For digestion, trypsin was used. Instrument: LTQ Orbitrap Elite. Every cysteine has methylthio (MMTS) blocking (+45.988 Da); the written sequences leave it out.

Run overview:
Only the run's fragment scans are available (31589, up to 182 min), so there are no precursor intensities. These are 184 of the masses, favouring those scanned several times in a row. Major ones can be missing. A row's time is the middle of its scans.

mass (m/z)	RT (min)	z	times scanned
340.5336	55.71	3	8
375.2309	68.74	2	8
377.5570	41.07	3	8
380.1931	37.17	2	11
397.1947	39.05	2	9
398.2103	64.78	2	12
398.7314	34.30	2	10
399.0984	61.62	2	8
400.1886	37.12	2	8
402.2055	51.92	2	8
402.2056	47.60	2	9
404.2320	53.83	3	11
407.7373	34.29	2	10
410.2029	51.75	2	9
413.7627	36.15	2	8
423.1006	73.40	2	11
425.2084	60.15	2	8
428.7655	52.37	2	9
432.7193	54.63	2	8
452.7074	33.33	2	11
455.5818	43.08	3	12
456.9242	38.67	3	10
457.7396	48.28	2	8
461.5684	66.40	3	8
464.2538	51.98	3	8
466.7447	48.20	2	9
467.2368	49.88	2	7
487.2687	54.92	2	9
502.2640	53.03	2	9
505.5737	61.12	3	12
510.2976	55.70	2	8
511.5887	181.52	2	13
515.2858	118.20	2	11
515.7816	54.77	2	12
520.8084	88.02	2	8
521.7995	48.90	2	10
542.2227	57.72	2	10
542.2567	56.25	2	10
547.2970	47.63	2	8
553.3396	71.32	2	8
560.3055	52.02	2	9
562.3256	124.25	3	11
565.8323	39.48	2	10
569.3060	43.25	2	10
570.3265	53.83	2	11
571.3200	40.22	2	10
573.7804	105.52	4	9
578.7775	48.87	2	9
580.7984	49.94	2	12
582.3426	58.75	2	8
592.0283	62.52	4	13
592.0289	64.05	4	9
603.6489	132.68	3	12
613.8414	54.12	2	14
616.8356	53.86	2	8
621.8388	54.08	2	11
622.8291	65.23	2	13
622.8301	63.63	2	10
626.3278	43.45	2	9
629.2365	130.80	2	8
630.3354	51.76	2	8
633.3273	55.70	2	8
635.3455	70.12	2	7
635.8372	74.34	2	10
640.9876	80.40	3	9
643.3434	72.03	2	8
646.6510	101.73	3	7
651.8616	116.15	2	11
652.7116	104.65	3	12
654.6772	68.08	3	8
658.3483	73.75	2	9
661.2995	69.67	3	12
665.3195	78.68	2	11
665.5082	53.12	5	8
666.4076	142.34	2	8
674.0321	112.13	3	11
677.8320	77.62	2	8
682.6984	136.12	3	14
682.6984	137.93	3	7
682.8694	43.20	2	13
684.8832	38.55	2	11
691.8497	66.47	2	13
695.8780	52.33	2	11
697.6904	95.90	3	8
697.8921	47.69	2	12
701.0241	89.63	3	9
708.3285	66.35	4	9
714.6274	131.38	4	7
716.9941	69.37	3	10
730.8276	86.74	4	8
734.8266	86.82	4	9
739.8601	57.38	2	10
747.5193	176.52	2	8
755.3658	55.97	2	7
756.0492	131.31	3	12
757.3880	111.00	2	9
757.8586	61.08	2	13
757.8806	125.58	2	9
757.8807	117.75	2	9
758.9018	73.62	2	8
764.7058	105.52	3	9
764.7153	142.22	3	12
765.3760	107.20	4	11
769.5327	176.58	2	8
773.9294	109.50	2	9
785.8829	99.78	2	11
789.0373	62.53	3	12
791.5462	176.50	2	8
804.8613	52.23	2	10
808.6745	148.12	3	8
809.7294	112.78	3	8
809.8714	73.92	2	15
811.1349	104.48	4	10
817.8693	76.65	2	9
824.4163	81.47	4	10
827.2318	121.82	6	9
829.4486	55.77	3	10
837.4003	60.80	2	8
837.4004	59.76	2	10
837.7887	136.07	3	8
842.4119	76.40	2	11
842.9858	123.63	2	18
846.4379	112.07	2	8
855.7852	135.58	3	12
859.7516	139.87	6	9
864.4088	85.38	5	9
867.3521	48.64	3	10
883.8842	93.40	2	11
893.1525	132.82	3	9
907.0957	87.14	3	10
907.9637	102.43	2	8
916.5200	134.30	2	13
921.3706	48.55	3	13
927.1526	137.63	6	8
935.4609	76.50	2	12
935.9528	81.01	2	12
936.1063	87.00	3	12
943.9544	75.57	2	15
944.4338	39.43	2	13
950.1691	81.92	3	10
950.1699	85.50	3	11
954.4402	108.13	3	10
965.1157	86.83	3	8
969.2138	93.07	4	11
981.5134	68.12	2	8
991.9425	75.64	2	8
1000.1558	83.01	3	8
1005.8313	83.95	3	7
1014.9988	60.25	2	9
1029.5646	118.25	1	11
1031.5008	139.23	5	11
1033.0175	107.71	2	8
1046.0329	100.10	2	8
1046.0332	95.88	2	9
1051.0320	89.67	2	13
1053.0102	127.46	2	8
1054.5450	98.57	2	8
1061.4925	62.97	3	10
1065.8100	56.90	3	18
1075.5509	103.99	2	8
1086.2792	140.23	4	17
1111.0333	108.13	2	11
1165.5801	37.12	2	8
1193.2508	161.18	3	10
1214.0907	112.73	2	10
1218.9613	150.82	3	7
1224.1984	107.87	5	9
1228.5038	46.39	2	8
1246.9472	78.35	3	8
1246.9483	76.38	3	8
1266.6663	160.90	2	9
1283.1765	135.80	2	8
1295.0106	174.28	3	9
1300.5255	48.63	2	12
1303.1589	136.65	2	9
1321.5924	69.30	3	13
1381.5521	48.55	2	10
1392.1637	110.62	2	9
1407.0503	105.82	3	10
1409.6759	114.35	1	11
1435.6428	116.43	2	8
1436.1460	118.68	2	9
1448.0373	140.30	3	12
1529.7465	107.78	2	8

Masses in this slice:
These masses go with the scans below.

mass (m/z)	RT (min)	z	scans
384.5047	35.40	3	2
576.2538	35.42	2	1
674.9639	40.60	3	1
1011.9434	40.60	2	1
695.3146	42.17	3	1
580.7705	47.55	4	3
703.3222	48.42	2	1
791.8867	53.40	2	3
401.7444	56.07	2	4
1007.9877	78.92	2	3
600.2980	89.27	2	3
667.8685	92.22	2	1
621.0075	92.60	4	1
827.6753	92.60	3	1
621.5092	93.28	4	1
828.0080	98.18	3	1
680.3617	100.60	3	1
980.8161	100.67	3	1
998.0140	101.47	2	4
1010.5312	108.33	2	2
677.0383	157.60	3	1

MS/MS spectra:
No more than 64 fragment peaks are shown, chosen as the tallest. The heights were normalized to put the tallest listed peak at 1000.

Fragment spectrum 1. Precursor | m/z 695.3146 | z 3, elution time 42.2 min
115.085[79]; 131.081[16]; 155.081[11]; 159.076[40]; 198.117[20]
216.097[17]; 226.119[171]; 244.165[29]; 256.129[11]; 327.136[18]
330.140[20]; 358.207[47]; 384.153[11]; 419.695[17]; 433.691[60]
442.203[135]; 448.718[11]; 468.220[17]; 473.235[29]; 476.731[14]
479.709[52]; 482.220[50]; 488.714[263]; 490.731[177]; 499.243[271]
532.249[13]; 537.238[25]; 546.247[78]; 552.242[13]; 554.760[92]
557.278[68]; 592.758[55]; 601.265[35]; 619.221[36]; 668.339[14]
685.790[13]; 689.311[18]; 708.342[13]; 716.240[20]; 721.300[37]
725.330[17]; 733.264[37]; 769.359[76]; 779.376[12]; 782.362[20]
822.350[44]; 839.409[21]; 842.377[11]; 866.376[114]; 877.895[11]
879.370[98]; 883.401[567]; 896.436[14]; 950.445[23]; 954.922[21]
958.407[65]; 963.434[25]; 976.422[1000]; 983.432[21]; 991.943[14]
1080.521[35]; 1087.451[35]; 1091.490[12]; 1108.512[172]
Best hit: TGGNARPDNPQPGTCVDNPK
Probability correct: 99%
Fragment ions: y2 = 244.165; y3 = 358.207; y4 = 473.235; y6 = 721.300; y7 = 822.350; y8 = 879.370; y9 = 976.422; y9 2+ = 488.714; y11 2+ = 601.265; y15 2+ = 842.377; y16 2+ = 877.895; y18 2+ = 963.434; y19 2+ = 991.943; b2 = 159.076; b3 = 216.097; b4 = 330.140; b6 = 557.278; b8 = 769.359; b9 = 883.401; b9 2+ = 442.203; b10 2+ = 490.731; b11 = 1108.512; b11 2+ = 554.760; y9-H2O = 958.407; y9-H2O 2+ = 479.709; y10-NH3 = 1087.451; y11-NH3 2+ = 592.758; y18-NH3 2+ = 954.922; y19-NH3 2+ = 983.432; b5-NH3 = 384.153; b9-NH3 = 866.376; b9-NH3 2+ = 433.691; b10-NH3 2+ = 482.220; b11-NH3 = 1091.490; b11-NH3 2+ = 546.247; a2 = 131.081; a11 = 1080.521; p-H2O 3+ = 689.311; int(PG) = 155.081; int(PQ) = 226.119; int(PGT) = 256.129; int(PDNPQ) = 552.242; int(PGTCVD) = 619.221

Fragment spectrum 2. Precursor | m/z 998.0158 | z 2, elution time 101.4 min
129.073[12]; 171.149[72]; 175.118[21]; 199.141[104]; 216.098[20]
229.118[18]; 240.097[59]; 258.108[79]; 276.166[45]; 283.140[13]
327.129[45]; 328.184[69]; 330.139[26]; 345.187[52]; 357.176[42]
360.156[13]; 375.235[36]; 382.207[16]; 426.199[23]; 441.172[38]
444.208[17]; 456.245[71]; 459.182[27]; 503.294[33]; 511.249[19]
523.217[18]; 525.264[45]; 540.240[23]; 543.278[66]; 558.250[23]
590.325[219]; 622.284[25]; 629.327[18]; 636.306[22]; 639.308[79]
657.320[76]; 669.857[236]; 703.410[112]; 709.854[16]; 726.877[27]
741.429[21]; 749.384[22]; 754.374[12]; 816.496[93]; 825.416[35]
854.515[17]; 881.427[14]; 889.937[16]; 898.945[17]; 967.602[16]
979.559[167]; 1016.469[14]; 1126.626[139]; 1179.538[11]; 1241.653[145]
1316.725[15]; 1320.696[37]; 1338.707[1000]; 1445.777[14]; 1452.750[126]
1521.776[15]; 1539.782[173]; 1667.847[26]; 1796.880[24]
Best hit: VVEQSNPN(+0.98)FYLISQVTR
Probability correct: 99%
Fragment ions: y1 = 175.118; y2 = 276.166; y3 = 375.235; y4 = 503.294; y5 = 590.325; y6 = 703.410; y7 = 816.496; y8 = 979.559; y9 = 1126.626; y10 = 1241.653; y11 = 1338.707; y11 2+ = 669.857; y12 = 1452.750; y12 2+ = 726.877; y13 = 1539.782; y14 = 1667.847; y15 = 1796.880; y15 2+ = 898.945; b3 = 328.184; b4 = 456.245; b5 = 543.278; b6 = 657.320; b7 = 754.374; b9 = 1016.469; b10 = 1179.538; y11-H2O = 1320.696; y13-H2O = 1521.776; y14-H2O 2+ = 825.416; y15-H2O 2+ = 889.937; b5-H2O = 525.264; b6-H2O = 639.308; a2 = 171.149; a6 = 629.327; int(QS) = 216.098; int(VE) = 229.118; int(EQ-H2O) = 240.097; int(EQ) = 258.108; int(NPN(+0.98)) = 327.129; int(QSN) = 330.139; int(VEQ) = 357.176; int(PN(+0.98)F) = 360.156; int(VEQS) = 444.208; int(EQSN) = 459.182; int(PN(+0.98)FY) = 523.217; int(PN(+0.98)FYL) = 636.306; int(PN(+0.98)FYLI) = 749.384

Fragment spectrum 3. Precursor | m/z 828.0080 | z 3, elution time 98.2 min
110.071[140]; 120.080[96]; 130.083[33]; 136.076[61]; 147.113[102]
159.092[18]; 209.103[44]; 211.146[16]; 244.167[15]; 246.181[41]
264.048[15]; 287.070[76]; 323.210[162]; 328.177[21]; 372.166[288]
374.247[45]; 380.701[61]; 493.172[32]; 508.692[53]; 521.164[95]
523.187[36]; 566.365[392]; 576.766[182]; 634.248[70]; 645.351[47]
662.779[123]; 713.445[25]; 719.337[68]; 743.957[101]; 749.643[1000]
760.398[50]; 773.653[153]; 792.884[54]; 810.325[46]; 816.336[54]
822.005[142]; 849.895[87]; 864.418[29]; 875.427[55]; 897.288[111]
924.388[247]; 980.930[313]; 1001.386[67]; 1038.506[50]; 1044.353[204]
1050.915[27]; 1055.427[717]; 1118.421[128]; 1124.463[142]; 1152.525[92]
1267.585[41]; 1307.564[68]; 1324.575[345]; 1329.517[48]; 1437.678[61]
Best hit: YAHCLCNFIGDNYDDRDQVK at M+1
Probability correct: 99%
Fragment ions: y1 = 147.113; y2 = 246.181; y6 = 760.398; y6 2+ = 380.701; y7 = 875.427; y9 = 1152.525; y9 2+ = 576.766; y11 = 1324.575; y12 = 1437.678; y12 2+ = 719.337; y14 2+ = 849.895; y15 2+ = 924.388; y16 2+ = 980.930; y17 2+ = 1055.427; y18 3+ = 749.643; b3 = 372.166; b4 = 521.164; b5 = 634.248; b7 = 897.288; b8 = 1044.353; b18 2+ = 1118.421; y11-NH3 = 1307.564; a4 = 493.172; p-NH3 3+ = 822.005; int(AH) = 209.103; int(CN) = 264.048; Imm-H = 110.071; Imm-F = 120.080; Imm-Y = 136.076

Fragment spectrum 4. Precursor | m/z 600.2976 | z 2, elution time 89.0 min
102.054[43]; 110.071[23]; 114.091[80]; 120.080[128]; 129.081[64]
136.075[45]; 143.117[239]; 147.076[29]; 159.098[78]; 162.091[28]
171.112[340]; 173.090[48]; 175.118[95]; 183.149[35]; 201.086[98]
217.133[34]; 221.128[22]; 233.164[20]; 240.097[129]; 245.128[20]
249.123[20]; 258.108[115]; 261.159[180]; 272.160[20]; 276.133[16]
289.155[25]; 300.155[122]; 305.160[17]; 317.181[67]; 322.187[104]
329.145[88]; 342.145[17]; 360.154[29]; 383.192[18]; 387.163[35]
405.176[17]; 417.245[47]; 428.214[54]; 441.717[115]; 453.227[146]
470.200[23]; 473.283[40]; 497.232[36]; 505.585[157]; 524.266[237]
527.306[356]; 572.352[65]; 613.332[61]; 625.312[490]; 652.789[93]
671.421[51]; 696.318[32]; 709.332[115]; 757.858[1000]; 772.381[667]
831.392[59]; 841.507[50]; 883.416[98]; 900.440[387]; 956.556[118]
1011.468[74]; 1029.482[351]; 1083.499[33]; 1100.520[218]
Best hit: VAEQFTAMFR
Probability correct: 99%
Fragment ions: y1 = 175.118; y2 = 322.187; y3 = 453.227; y4 = 524.266; y5 = 625.312; y6 = 772.381; y7 = 900.440; y8 = 1029.482; y9 = 1100.520; b2 = 171.112; b3 = 300.155; b4 = 428.214; y2-NH3 = 305.160; y7-NH3 = 883.416; y7-H2O 2+ = 441.717; y8-H2O = 1011.468; y9-NH3 = 1083.499; a2 = 143.117; a3 = 272.160; int(TA) = 173.090; int(AE) = 201.086; int(FT-CO) = 221.128; int(EQ-H2O) = 240.097; int(FT) = 249.123; int(EQ) = 258.108; int(QF) = 276.133; int(AEQ) = 329.145; int(EQF-H2O) = 387.163; int(EQF) = 405.176; Imm-E = 102.054; Imm-F = 120.080

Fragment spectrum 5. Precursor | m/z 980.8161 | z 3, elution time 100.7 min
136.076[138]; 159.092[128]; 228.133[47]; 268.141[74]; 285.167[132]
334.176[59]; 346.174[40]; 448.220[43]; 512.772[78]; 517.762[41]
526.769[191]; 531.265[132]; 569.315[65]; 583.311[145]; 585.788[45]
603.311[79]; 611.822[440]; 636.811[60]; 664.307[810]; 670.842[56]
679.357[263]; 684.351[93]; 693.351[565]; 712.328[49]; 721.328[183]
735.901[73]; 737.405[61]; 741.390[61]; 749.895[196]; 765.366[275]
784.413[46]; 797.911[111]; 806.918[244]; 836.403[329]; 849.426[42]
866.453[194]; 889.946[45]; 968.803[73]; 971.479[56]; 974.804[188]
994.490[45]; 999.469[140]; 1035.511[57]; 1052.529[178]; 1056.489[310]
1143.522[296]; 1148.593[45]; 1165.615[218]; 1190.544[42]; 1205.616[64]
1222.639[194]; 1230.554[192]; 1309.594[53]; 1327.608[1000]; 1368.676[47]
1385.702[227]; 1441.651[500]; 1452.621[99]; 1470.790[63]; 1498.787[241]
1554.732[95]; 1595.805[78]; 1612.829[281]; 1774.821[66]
Best hit: no reliable match

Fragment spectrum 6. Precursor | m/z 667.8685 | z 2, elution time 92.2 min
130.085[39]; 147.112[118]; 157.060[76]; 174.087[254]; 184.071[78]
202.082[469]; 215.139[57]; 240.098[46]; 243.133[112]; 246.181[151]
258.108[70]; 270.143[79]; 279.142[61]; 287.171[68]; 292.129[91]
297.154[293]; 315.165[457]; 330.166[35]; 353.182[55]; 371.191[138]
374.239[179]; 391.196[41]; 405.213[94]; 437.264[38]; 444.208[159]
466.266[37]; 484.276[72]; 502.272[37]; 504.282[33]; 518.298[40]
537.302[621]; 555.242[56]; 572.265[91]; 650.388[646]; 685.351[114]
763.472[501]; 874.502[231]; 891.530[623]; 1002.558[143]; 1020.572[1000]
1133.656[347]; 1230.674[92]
Best hit: NSLEQIIYQVK
Probability correct: 99%
Fragment ions: y1 = 147.112; y2 = 246.181; y3 = 374.239; y4 = 537.302; y5 = 650.388; y6 = 763.472; y7 = 891.530; y8 = 1020.572; y9 = 1133.656; b2 = 202.082; b3 = 315.165; b4 = 444.208; b5 = 572.265; b6 = 685.351; y1-NH3 = 130.085; y7-NH3 = 874.502; y8-H2O = 1002.558; y8-NH3 2+ = 502.272; b2-H2O = 184.071; b3-H2O = 297.154; b5-NH3 = 555.242; a2 = 174.087; a3 = 287.171; int(LE-CO) = 215.139; int(EQ-H2O) = 240.098; int(LE) = 243.133; int(EQ) = 258.108; int(YQ) = 292.129; int(SLE) = 330.166; int(LEQ-H2O) = 353.182; int(LEQ) = 371.191; int(YQV) = 391.196; int(IYQ) = 405.213; int(LEQI) = 484.276; int(IYQV) = 504.282; int(QIIY) = 518.298

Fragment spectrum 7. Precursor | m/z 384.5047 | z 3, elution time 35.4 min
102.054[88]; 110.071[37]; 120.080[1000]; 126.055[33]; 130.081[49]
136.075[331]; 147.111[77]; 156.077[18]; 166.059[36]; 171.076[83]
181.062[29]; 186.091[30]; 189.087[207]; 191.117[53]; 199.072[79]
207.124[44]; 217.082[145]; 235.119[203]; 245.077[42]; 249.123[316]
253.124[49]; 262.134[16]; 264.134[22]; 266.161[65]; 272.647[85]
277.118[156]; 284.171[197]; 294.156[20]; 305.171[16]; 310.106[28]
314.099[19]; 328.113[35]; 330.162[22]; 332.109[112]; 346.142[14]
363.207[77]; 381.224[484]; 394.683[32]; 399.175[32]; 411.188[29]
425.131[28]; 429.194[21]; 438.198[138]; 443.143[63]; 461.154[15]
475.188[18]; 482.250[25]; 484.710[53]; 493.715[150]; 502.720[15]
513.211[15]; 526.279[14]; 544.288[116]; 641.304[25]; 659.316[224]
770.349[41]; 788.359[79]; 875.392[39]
Best hit: FESEDYPHK
Probability correct: 99%
Fragment ions: y1 = 147.111; y2 = 284.171; y3 = 381.224; y3 2+ = 191.117; y4 = 544.288; y4 2+ = 272.647; y5 = 659.316; y5 2+ = 330.162; y6 = 788.359; y6 2+ = 394.683; y7 = 875.392; y7 2+ = 438.198; y8 2+ = 502.720; b2 = 277.118; y2-H2O = 266.161; y4-H2O = 526.279; y4-NH3 2+ = 264.134; y5-H2O = 641.304; y6-H2O = 770.349; y7-H2O 2+ = 429.194; y8-H2O 2+ = 493.715; b3-H2O = 346.142; b4-H2O = 475.188; a2 = 249.123; int(ES-CO) = 189.087; int(ES-H2O) = 199.072; int(PH-CO) = 207.124; int(ES) = 217.082; int(PH) = 235.119; int(ED) = 245.077; int(SED-H2O) = 314.099; int(SED) = 332.109; int(ESED) = 461.154; int(DYPH) = 513.211; Imm-E = 102.054; Imm-H = 110.071; Imm-F = 120.080; Imm-Y = 136.075

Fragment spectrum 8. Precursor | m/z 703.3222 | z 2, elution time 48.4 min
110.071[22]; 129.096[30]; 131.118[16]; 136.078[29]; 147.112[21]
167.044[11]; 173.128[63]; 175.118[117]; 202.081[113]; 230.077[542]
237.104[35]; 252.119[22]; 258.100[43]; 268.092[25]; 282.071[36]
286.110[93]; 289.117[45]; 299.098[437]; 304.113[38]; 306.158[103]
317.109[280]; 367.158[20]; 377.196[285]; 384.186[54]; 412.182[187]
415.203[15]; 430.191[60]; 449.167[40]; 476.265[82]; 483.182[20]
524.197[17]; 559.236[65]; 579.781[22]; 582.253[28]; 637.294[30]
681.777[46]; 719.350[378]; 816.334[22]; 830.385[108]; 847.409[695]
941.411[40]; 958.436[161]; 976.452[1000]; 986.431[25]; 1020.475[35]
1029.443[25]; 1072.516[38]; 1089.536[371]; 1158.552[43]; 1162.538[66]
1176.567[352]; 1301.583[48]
Best hit: NDSLEQENVAMR
Probability correct: 99%
Fragment ions: y1 = 175.118; y2 = 306.158; y3 = 377.196; y4 = 476.265; y6 = 719.350; y7 = 847.409; y8 = 976.452; y9 = 1089.536; y10 = 1176.567; b2 = 230.077; b3 = 317.109; b4 = 430.191; b5 = 559.236; b7 = 816.334; b9 = 1029.443; y7-NH3 = 830.385; y7-H2O 2+ = 415.203; y8-H2O = 958.436; y9-NH3 = 1072.516; y10-H2O = 1158.552; y10-H2O 2+ = 579.781; y11-H2O 2+ = 637.294; b3-H2O = 299.098; b4-H2O = 412.182; a2 = 202.081; a3 = 289.117

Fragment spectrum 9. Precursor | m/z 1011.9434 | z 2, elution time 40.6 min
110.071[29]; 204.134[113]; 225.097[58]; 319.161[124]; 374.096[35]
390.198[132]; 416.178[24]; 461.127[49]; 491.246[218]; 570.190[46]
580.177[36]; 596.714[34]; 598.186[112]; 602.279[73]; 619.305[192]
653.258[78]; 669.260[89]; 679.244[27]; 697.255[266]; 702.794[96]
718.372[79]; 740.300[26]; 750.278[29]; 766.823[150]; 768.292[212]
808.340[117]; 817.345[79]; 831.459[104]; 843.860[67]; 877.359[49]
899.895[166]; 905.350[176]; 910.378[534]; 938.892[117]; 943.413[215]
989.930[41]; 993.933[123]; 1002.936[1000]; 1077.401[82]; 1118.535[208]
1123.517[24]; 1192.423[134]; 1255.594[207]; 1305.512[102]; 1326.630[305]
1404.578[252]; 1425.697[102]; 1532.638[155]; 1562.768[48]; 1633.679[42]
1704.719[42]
Best hit: HSCSHVAHGDDLVQTADGK
Probability correct: 99%
Fragment ions: y2 = 204.134; y3 = 319.161; y4 = 390.198; y5 = 491.246; y6 = 619.305; y7 = 718.372; y8 = 831.459; y11 = 1118.535; y12 = 1255.594; y13 = 1326.630; y14 = 1425.697; y15 = 1562.768; y17 2+ = 899.895; y18 2+ = 943.413; b2 = 225.097; b3 = 374.096; b4 = 461.127; b5 = 598.186; b6 = 697.255; b7 = 768.292; b8 = 905.350; b10 = 1077.401; b11 = 1192.423; b11 2+ = 596.714; b12 = 1305.512; b12 2+ = 653.258; b13 = 1404.578; b13 2+ = 702.794; b14 = 1532.638; b14 2+ = 766.823; b15 = 1633.679; b15 2+ = 817.345; b16 = 1704.719; b17 2+ = 910.378; b18 2+ = 938.892; y6-NH3 = 602.279; b5-H2O = 580.177; b6-H2O = 679.244; b7-H2O = 750.278; b15-H2O 2+ = 808.340; b16-H2O 2+ = 843.860; a5 = 570.190; a6 = 669.260; a7 = 740.300; a8 = 877.359; p-H2O 2+ = 1002.936; int(QTAD) = 416.178; Imm-H = 110.071

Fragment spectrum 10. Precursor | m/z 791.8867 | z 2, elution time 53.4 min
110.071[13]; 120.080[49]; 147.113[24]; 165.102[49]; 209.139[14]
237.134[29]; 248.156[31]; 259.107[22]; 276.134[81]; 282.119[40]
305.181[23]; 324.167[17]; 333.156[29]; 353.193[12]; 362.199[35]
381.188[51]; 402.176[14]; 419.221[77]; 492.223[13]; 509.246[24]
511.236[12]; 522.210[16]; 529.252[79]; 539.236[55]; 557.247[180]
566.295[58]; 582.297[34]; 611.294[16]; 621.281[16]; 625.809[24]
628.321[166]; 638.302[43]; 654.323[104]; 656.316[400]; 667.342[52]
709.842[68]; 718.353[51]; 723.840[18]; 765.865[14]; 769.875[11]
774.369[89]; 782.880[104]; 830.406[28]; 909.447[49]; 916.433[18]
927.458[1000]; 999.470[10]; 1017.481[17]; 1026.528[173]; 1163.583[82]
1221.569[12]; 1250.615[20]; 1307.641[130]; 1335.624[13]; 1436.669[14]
Best hit: FQGSHVPYTFGGGTK
Probability correct: 99%
Fragment ions: y1 = 147.113; y3 = 305.181; y4 = 362.199; y5 = 419.221; y6 = 566.295; y7 = 667.342; y8 = 830.406; y9 = 927.458; y10 = 1026.528; y11 = 1163.583; y11 2+ = 582.297; y12 = 1250.615; y12 2+ = 625.809; y13 = 1307.641; y13 2+ = 654.323; y14 2+ = 718.353; b2 = 276.134; b3 = 333.156; b5 = 557.247; b6 = 656.316; b8 = 916.433; b9 = 1017.481; b9 2+ = 509.246; b11 = 1221.569; b11 2+ = 611.294; b13 = 1335.624; b14 = 1436.669; y9-H2O = 909.447; b2-NH3 = 259.107; b4-H2O = 402.176; b5-H2O = 539.236; b6-H2O = 638.302; b9-H2O = 999.470; a5 = 529.252; a6 = 628.321; p-H2O 2+ = 782.880; int(HV-CO) = 209.139; int(HV) = 237.134; int(GSH) = 282.119; int(SHV) = 324.167; int(GSHV) = 381.188; Imm-H = 110.071; Imm-F = 120.080

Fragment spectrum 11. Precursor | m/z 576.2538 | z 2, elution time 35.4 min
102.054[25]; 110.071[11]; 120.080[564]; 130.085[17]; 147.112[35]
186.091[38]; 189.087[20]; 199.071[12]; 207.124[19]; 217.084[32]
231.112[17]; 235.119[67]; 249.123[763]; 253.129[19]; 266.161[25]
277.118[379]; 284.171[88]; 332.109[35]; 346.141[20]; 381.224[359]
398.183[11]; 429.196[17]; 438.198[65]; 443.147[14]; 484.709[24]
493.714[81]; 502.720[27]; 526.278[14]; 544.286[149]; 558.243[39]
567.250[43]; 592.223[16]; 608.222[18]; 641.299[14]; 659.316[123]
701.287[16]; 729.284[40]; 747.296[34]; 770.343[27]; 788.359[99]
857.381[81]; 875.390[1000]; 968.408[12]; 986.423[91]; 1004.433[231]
The same neutral mass as scan 7, at another charge and at about the same time. The peaks in common include that scan's y2, y3, y4, y5, y6, y7, y7 2+ and y8 2+.
Best hit: FESEDYPHK
Probability correct: 99%
Fragment ions: y1 = 147.112; y2 = 284.171; y3 = 381.224; y4 = 544.286; y5 = 659.316; y6 = 788.359; y7 = 875.390; y7 2+ = 438.198; y8 = 1004.433; y8 2+ = 502.720; b2 = 277.118; b5 = 608.222; y1-NH3 = 130.085; y2-H2O = 266.161; y4-H2O = 526.278; y5-H2O = 641.299; y6-H2O = 770.343; y7-H2O = 857.381; y7-H2O 2+ = 429.196; y8-H2O = 986.423; y8-H2O 2+ = 493.714; b3-H2O = 346.141; a2 = 249.123; p-H2O 2+ = 567.250; int(ES-CO) = 189.087; int(ES-H2O) = 199.071; int(PH-CO) = 207.124; int(ES) = 217.084; int(PH) = 235.119; int(SED) = 332.109; int(YPH) = 398.183; Imm-E = 102.054; Imm-H = 110.071; Imm-F = 120.080

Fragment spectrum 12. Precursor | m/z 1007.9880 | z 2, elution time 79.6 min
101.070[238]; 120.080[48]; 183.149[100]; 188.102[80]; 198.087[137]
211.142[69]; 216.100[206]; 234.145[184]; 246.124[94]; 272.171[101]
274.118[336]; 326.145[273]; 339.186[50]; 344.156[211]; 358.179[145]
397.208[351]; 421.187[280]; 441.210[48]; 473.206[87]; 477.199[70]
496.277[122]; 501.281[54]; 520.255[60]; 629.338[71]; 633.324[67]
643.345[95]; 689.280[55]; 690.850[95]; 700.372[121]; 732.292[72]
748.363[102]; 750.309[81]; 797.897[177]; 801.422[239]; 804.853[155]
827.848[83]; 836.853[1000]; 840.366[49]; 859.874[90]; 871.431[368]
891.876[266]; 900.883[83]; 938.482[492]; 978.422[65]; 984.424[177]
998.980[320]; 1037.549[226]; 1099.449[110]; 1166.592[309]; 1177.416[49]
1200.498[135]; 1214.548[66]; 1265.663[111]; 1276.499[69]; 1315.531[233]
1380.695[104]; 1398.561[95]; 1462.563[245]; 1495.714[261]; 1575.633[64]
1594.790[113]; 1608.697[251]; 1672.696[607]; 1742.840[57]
Best hit: SWFVDDVEVHTAQTQPR
Probability correct: 99%
Fragment ions: y2 = 272.171; y4 = 501.281; y5 = 629.338; y6 = 700.372; y7 = 801.422; y8 = 938.482; y9 = 1037.549; y10 = 1166.592; y11 = 1265.663; y12 = 1380.695; y12 2+ = 690.850; y13 = 1495.714; y13 2+ = 748.363; y14 = 1594.790; y14 2+ = 797.897; y15 2+ = 871.431; b2 = 274.118; b3 = 421.187; b4 = 520.255; b6 = 750.309; b8 = 978.422; b10 = 1214.548; b6-H2O = 732.292; a2 = 246.124; p-H2O 2+ = 998.980; int(FVDD) = 477.199; Imm-Q = 101.070; Imm-F = 120.080

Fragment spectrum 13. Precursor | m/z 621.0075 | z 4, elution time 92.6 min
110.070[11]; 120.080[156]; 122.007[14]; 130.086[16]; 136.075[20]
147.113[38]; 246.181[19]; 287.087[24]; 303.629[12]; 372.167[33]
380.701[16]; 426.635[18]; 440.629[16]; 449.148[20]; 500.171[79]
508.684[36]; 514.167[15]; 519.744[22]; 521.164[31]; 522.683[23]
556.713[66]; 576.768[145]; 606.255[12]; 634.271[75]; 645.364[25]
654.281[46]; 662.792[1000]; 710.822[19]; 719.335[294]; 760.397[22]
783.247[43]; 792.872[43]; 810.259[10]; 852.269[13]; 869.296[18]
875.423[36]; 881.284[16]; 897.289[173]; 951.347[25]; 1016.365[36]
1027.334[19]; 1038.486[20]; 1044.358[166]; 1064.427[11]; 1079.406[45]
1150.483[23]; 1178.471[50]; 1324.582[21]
Best hit: YAHCLCNFIGDNYDDRDQVK
Probability correct: 99%
Fragment ions: y1 = 147.113; y2 = 246.181; y5 = 645.364; y6 = 760.397; y6 2+ = 380.701; y7 = 875.423; y8 = 1038.486; y8 2+ = 519.744; y9 2+ = 576.768; y11 = 1324.582; y11 2+ = 662.792; y12 2+ = 719.335; y13 2+ = 792.872; b3 = 372.167; b4 = 521.164; b6 = 783.247; b7 = 897.289; b7 2+ = 449.148; b8 = 1044.358; b8 2+ = 522.683; y1-NH3 = 130.086; y12-NH3 2+ = 710.822; y19-H2O 2+ = 1150.483; b7-NH3 2+ = 440.629; b8-NH3 = 1027.334; b8-NH3 2+ = 514.167; a7 = 869.296; a8 = 1016.365; Imm-H = 110.070; Imm-F = 120.080; Imm-Y = 136.075

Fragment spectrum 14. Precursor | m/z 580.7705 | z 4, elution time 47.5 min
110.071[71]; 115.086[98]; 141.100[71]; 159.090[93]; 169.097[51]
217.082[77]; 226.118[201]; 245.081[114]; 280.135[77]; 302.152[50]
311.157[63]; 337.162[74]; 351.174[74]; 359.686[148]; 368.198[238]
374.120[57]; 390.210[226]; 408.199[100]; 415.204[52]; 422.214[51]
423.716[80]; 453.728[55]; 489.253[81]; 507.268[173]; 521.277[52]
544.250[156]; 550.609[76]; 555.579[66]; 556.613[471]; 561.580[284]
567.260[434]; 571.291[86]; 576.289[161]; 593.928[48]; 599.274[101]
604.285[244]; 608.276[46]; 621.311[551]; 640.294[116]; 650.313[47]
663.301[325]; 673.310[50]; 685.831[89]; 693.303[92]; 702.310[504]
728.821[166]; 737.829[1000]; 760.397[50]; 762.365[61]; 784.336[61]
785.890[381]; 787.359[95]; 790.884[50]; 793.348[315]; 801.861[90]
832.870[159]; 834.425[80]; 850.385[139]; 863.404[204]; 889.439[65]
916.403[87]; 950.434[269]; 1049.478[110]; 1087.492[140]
Best hit: QAHAVNPQAGMQHSAESWGTGR
Probability correct: 99%
Fragment ions: y4 = 390.210; y5 = 576.289; y8 = 863.404; y9 = 950.434; y10 = 1087.492; y10 2+ = 544.250; y11 2+ = 608.276; y13 2+ = 702.310; y14 2+ = 737.829; y15 2+ = 801.861; y16 2+ = 850.385; y16 3+ = 567.260; b3 = 337.162; b4 = 408.199; b5 = 507.268; b6 = 621.311; b6 2+ = 311.157; b7 2+ = 359.686; b8 2+ = 423.716; b19 3+ = 663.301; y5-NH3 2+ = 280.135; y11-H2O 2+ = 599.274; y13-H2O 2+ = 693.303; y14-H2O 2+ = 728.821; y15-NH3 2+ = 793.348; b5-H2O = 489.253; b6-NH3 = 604.285; b6-H2O 2+ = 302.152; b7-NH3 2+ = 351.174; b8-NH3 2+ = 415.204; int(ES) = 217.082; int(PQ) = 226.118; int(HAVN) = 422.214; Imm-H = 110.071; Imm-W = 159.090

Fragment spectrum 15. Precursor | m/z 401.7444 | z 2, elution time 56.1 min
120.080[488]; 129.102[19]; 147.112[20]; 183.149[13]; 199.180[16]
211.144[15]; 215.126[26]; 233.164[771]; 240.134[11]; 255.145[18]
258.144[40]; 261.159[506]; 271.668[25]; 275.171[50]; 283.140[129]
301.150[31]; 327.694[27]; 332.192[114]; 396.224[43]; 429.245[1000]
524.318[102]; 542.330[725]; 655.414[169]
Best hit: FLLPGQK
Probability correct: 99%
Fragment ions: y1 = 147.112; y2 = 275.171; y3 = 332.192; y4 = 429.245; y4 2+ = 215.126; y5 = 542.330; y5 2+ = 271.668; y6 = 655.414; b2 = 261.159; y1-H2O = 129.102; y2-NH3 = 258.144; a2 = 233.164; int(LP-CO) = 183.149; int(LP) = 211.144; int(PGQ) = 283.140; int(LPGQ) = 396.224; Imm-F = 120.080

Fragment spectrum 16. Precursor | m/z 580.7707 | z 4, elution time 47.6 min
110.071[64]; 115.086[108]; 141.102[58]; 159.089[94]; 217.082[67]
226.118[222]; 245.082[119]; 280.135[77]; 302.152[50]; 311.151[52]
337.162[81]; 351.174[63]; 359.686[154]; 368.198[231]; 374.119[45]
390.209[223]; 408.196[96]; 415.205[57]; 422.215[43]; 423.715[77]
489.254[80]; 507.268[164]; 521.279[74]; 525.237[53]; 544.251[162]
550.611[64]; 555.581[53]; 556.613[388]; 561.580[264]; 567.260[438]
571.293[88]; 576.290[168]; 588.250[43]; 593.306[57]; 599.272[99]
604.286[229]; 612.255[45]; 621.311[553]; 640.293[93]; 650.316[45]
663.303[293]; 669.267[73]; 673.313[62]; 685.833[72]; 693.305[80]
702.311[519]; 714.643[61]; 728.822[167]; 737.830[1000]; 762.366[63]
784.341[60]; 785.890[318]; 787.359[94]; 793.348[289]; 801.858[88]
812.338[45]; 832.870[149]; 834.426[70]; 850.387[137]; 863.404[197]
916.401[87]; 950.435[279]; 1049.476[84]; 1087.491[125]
The same precursor as scan 14 and at about the same time. Shared peaks include scan 14's y9, y10, y10 2+, y13 2+, y14 2+, y15 2+, y16 2+ and y16 3+.
Best hit: QAHAVNPQAGMQHSAESWGTGR
Probability correct: 99%
Fragment ions: y4 = 390.209; y5 = 576.290; y8 = 863.404; y9 = 950.435; y10 = 1087.491; y10 2+ = 544.251; y13 2+ = 702.311; y14 2+ = 737.830; y15 2+ = 801.858; y16 2+ = 850.387; y16 3+ = 567.260; b3 = 337.162; b4 = 408.196; b5 = 507.268; b6 = 621.311; b7 2+ = 359.686; b8 2+ = 423.715; b19 3+ = 663.303; y5-NH3 2+ = 280.135; y11-H2O 2+ = 599.272; y13-H2O 2+ = 693.305; y14-H2O 2+ = 728.822; y15-NH3 2+ = 793.348; b5-H2O = 489.254; b6-NH3 = 604.286; b6-H2O 2+ = 302.152; b7-NH3 2+ = 351.174; b8-NH3 2+ = 415.205; int(ES) = 217.082; int(PQ) = 226.118; int(HAVN) = 422.215; Imm-H = 110.071; Imm-W = 159.089

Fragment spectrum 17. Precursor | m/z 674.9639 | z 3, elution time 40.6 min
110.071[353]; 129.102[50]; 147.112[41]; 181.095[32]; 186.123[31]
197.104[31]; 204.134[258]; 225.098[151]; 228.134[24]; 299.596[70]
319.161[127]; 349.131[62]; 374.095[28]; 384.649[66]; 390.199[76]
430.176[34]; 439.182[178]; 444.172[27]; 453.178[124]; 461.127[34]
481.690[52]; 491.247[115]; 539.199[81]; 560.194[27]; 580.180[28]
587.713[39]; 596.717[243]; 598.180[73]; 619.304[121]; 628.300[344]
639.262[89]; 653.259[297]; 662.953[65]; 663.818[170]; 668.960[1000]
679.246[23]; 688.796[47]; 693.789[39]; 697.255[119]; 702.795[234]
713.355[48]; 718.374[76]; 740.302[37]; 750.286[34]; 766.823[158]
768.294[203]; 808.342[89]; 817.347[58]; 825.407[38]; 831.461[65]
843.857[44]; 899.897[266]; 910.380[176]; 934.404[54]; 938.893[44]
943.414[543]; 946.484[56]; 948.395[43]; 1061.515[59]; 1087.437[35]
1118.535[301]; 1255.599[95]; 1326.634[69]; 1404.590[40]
The same neutral mass as scan 9, at another charge and at about the same time. Recurring here: scan 9's y6, y7, y8, y11, y12, y13, y17 2+ and y18 2+.
Best hit: HSCSHVAHGDDLVQTADGK
Probability correct: 99%
Fragment ions: y1 = 147.112; y2 = 204.134; y3 = 319.161; y4 = 390.199; y5 = 491.247; y6 = 619.304; y7 = 718.374; y8 = 831.461; y9 = 946.484; y10 = 1061.515; y11 = 1118.535; y12 = 1255.599; y12 2+ = 628.300; y13 = 1326.634; y13 2+ = 663.818; y14 2+ = 713.355; y16 2+ = 825.407; y17 2+ = 899.897; y18 2+ = 943.414; b2 = 225.098; b3 = 374.095; b4 = 461.127; b5 = 598.180; b5 2+ = 299.596; b6 = 697.255; b6 2+ = 349.131; b7 = 768.294; b7 2+ = 384.649; b8 2+ = 453.178; b9 2+ = 481.690; b10 2+ = 539.199; b11 2+ = 596.717; b12 2+ = 653.259; b13 = 1404.590; b13 2+ = 702.795; b14 2+ = 766.823; b15 2+ = 817.347; b17 2+ = 910.380; b18 2+ = 938.893; y1-H2O = 129.102; y2-H2O = 186.123; y18-H2O 2+ = 934.404; b5-H2O = 580.180; b6-H2O = 679.246; b7-H2O = 750.286; b8-H2O 2+ = 444.172; b11-H2O 2+ = 587.713; b13-H2O 2+ = 693.789; b15-H2O 2+ = 808.342; b16-H2O 2+ = 843.857; a2 = 197.104; a7 = 740.302; p-H2O 3+ = 668.960; int(VQ) = 228.134; Imm-H = 110.071

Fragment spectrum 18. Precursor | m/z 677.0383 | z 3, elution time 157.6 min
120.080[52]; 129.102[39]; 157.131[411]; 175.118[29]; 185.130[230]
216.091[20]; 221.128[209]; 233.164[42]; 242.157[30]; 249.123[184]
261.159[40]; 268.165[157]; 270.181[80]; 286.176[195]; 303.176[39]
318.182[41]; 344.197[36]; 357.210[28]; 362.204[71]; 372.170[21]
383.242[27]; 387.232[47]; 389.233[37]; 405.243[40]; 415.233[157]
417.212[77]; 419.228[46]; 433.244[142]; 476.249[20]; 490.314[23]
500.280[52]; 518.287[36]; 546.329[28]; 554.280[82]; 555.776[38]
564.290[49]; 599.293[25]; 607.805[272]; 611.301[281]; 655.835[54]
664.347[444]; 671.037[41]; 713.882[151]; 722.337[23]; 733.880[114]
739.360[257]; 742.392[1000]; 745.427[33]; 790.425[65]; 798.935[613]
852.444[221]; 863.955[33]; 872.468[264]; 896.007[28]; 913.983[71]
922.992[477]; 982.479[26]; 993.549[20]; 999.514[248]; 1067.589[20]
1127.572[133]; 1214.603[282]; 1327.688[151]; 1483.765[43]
Best hit: AITFLGVLSQFLQGHNQR
Probability correct: 99%
Fragment ions: y1 = 175.118; y2 = 303.176; y4 = 554.280; y5 = 611.301; y6 = 739.360; y7 = 852.444; y8 = 999.514; y9 = 1127.572; y9 2+ = 564.290; y10 = 1214.603; y10 2+ = 607.805; y11 = 1327.688; y11 2+ = 664.347; y12 2+ = 713.882; y13 = 1483.765; y13 2+ = 742.392; y14 2+ = 798.935; y15 2+ = 872.468; y16 2+ = 922.992; b2 = 185.130; b3 = 286.176; b4 = 433.244; b5 = 546.329; y6-NH3 = 722.337; y8-NH3 = 982.479; y9-NH3 2+ = 555.776; y10-NH3 2+ = 599.293; y11-NH3 2+ = 655.835; y13-NH3 2+ = 733.880; y14-NH3 2+ = 790.425; y16-H2O 2+ = 913.983; b3-H2O = 268.165; b4-H2O = 415.233; a2 = 157.131; p-H2O 3+ = 671.037; int(TF-CO) = 221.128; int(FL-CO) = 233.164; int(TF) = 249.123; int(FL) = 261.159; int(LGV) = 270.181; int(FLG) = 318.182; int(GVLS) = 357.210; int(TFLG) = 419.228; int(LSQF) = 476.249; Imm-F = 120.080

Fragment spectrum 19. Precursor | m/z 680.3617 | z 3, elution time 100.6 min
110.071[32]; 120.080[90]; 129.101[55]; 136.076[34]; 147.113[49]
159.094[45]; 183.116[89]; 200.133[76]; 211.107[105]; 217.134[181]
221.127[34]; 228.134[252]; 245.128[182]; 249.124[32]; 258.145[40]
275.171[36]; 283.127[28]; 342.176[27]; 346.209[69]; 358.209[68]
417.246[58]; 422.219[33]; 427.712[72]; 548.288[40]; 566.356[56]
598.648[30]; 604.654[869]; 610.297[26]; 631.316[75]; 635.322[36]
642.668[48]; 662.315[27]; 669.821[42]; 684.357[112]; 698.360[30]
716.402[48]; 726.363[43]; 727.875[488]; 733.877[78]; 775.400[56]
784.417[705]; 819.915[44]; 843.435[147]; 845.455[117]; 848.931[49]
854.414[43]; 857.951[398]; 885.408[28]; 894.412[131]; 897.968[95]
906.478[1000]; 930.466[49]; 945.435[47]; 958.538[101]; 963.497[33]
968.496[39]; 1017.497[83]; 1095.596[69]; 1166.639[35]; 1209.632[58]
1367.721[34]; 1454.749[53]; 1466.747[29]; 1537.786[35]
Best hit: INPFLSSNAHIEIWAAQK
Probability correct: 99%
Fragment ions: y1 = 147.113; y2 = 275.171; y3 = 346.209; y4 = 417.246; y7 = 845.455; y8 = 958.538; y9 = 1095.596; y10 = 1166.639; y12 = 1367.721; y12 2+ = 684.357; y13 = 1454.749; y13 2+ = 727.875; y14 2+ = 784.417; y15 2+ = 857.951; y16 2+ = 906.478; y16 3+ = 604.654; y17 2+ = 963.497; y17 3+ = 642.668; b2 = 228.134; y1-H2O = 129.101; y2-NH3 = 258.145; y16-NH3 2+ = 897.968; b2-NH3 = 211.107; int(PF-CO) = 217.134; int(PF) = 245.128; Imm-H = 110.071; Imm-F = 120.080; Imm-W = 159.094

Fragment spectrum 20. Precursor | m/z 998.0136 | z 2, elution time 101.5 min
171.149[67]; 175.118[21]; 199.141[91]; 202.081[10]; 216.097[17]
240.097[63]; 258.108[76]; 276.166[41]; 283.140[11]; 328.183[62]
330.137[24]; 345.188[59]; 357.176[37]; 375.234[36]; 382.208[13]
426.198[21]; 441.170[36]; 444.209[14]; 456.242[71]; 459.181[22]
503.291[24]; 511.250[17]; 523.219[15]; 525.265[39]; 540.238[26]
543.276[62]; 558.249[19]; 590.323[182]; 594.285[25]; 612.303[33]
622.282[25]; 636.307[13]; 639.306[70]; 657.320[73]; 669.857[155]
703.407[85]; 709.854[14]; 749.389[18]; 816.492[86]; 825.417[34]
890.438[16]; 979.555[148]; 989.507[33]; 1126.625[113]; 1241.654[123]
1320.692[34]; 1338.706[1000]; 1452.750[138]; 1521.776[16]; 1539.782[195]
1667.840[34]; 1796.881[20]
The same precursor as scan 2 and at about the same time. Shared peaks include that scan's y9, y10, y11, y11 2+, y12, y13, y14 and y15.
Best hit: VVEQSNPN(+0.98)FYLISQVTR
Probability correct: 99%
Fragment ions: y1 = 175.118; y2 = 276.166; y3 = 375.234; y4 = 503.291; y5 = 590.323; y6 = 703.407; y7 = 816.492; y8 = 979.555; y9 = 1126.625; y10 = 1241.654; y11 = 1338.706; y11 2+ = 669.857; y12 = 1452.750; y13 = 1539.782; y14 = 1667.840; y15 = 1796.881; b2 = 199.141; b3 = 328.183; b4 = 456.242; b5 = 543.276; b6 = 657.320; y11-H2O = 1320.692; y13-H2O = 1521.776; y14-H2O 2+ = 825.417; y15-NH3 2+ = 890.438; b5-H2O = 525.265; b6-H2O = 639.306; a2 = 171.149; p-NH3 2+ = 989.507; int(SN) = 202.081; int(QS) = 216.097; int(EQ-H2O) = 240.097; int(EQ) = 258.108; int(QSN) = 330.137; int(VEQ) = 357.176; int(VEQS) = 444.209; int(EQSN) = 459.181; int(PN(+0.98)FY) = 523.219; int(PN(+0.98)FYLI) = 749.389

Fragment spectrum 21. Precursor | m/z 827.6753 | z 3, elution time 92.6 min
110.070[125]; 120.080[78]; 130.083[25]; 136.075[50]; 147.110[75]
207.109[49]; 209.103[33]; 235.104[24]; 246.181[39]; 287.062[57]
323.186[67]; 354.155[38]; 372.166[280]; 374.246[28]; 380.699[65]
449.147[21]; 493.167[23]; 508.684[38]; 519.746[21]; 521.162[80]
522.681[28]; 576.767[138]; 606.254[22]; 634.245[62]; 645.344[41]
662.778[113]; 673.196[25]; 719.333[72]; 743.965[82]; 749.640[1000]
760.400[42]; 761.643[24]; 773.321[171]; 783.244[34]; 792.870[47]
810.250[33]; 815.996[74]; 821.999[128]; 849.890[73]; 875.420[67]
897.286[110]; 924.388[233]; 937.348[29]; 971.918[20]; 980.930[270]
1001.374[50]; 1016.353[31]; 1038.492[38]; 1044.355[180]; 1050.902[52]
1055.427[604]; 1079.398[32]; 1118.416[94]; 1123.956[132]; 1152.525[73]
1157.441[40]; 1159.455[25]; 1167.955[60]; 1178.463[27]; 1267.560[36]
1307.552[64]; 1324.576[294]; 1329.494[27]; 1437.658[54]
Same neutral mass as scan 13, at another charge and at about the same time. Recurring here: that scan's y6 2+, y7, y8, y8 2+, y9 2+, y11, y12 2+ and y13 2+.
Best hit: YAHCLCNFIGDNYDDRDQVK
Probability correct: 99%
Fragment ions: y1 = 147.110; y2 = 246.181; y5 2+ = 323.186; y6 = 760.400; y6 2+ = 380.699; y7 = 875.420; y8 = 1038.492; y8 2+ = 519.746; y9 = 1152.525; y9 2+ = 576.767; y10 = 1267.560; y11 = 1324.576; y12 = 1437.658; y12 2+ = 719.333; y13 2+ = 792.870; y14 2+ = 849.890; y15 2+ = 924.388; y16 2+ = 980.930; y17 2+ = 1055.427; y18 2+ = 1123.956; y18 3+ = 749.640; y19 3+ = 773.321; b2 = 235.104; b3 = 372.166; b4 = 521.162; b5 = 634.245; b6 = 783.244; b7 = 897.286; b7 2+ = 449.147; b8 = 1044.355; b8 2+ = 522.681; b9 = 1157.441; b11 = 1329.494; b18 2+ = 1118.416; b19 2+ = 1167.955; y11-NH3 = 1307.552; y16-H2O 2+ = 971.918; b3-H2O = 354.155; a4 = 493.167; a5 = 606.254; a8 = 1016.353; p-NH3 3+ = 821.999; int(AH) = 209.103; int(HC) = 287.062; Imm-H = 110.070; Imm-F = 120.080; Imm-Y = 136.075

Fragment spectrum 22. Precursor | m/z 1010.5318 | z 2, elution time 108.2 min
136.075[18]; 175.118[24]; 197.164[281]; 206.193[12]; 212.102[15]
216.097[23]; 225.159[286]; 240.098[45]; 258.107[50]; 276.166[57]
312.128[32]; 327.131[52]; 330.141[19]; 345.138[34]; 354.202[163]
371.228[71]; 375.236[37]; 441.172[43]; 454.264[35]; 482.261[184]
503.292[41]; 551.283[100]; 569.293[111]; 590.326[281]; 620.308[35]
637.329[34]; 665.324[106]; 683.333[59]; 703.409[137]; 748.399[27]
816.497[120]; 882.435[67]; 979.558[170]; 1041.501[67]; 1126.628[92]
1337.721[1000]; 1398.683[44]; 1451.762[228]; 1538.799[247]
Against scan 2, this peptide measures about 25.03 Da heavier. Shared peaks include that scan's y2, y3, y4, y5, y6, y7, y8 and y9. Shifted by that mass: scan 2's b9 to 1041.501.
Best hit: (+26.02)-VVEQSNPNFYLISQVTR
Probability correct: 85%
Fragment ions: y1 = 175.118; y2 = 276.166; y3 = 375.236; y4 = 503.292; y5 = 590.326; y6 = 703.409; y7 = 816.497; y8 = 979.558; y9 = 1126.628; y11 = 1337.721; y12 = 1451.762; y13 = 1538.799; b2 = 225.159; b3 = 354.202; b4 = 482.261; b5 = 569.293; b6 = 683.333; b9 = 1041.501; b5-H2O = 551.283; b6-H2O = 665.324; a2 = 197.164; a4 = 454.264; int(NP) = 212.102; int(QS) = 216.097; int(EQ-H2O) = 240.098; int(EQ) = 258.107; int(QSN-H2O) = 312.128; int(EQS-H2O) = 327.131; int(QSN) = 330.141; int(EQS) = 345.138; int(PNFYLI) = 748.399; Imm-Y = 136.075

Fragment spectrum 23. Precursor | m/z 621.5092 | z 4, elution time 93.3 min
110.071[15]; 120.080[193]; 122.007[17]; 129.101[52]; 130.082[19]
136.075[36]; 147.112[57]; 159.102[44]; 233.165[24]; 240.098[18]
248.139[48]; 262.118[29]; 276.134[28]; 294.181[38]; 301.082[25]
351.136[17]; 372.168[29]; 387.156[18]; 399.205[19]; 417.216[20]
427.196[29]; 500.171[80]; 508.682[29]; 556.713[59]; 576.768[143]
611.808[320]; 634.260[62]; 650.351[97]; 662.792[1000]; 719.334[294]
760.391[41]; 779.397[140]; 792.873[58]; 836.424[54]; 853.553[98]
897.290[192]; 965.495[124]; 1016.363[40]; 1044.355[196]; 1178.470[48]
Best hit: YAHCLCNFIGDNYDDRDQVK at M+2
Probability correct: 90%
Fragment ions: y1 = 147.112; y6 = 760.391; y9 2+ = 576.768; y11 2+ = 662.792; y12 2+ = 719.334; y13 2+ = 792.873; b3 = 372.168; b7 = 897.290; b8 = 1044.355; y1-H2O = 129.101; a8 = 1016.363; int(NF) = 262.118; Imm-H = 110.071; Imm-F = 120.080; Imm-Y = 136.075

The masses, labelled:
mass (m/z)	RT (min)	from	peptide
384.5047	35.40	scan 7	FESEDYPHK
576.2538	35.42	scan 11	FESEDYPHK
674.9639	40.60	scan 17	HSCSHVAHGDDLVQTADGK
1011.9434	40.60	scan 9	HSCSHVAHGDDLVQTADGK
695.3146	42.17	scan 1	TGGNARPDNPQPGTCVDNPK
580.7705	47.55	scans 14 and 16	QAHAVNPQAGMQHSAESWGTGR
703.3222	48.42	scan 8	NDSLEQENVAMR
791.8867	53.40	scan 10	FQGSHVPYTFGGGTK
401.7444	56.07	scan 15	FLLPGQK
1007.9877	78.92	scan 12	SWFVDDVEVHTAQTQPR
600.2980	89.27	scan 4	VAEQFTAMFR
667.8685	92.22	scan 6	NSLEQIIYQVK
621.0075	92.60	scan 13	YAHCLCNFIGDNYDDRDQVK
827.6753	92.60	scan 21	YAHCLCNFIGDNYDDRDQVK
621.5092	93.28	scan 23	YAHCLCNFIGDNYDDRDQVK at M+2
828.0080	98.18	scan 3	YAHCLCNFIGDNYDDRDQVK at M+1
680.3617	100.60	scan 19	INPFLSSNAHIEIWAAQK
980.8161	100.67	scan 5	unknown
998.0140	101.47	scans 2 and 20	VVEQSNPN(+0.98)FYLISQVTR
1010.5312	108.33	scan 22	(+26.02)-VVEQSNPNFYLISQVTR
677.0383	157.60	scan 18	AITFLGVLSQFLQGHNQR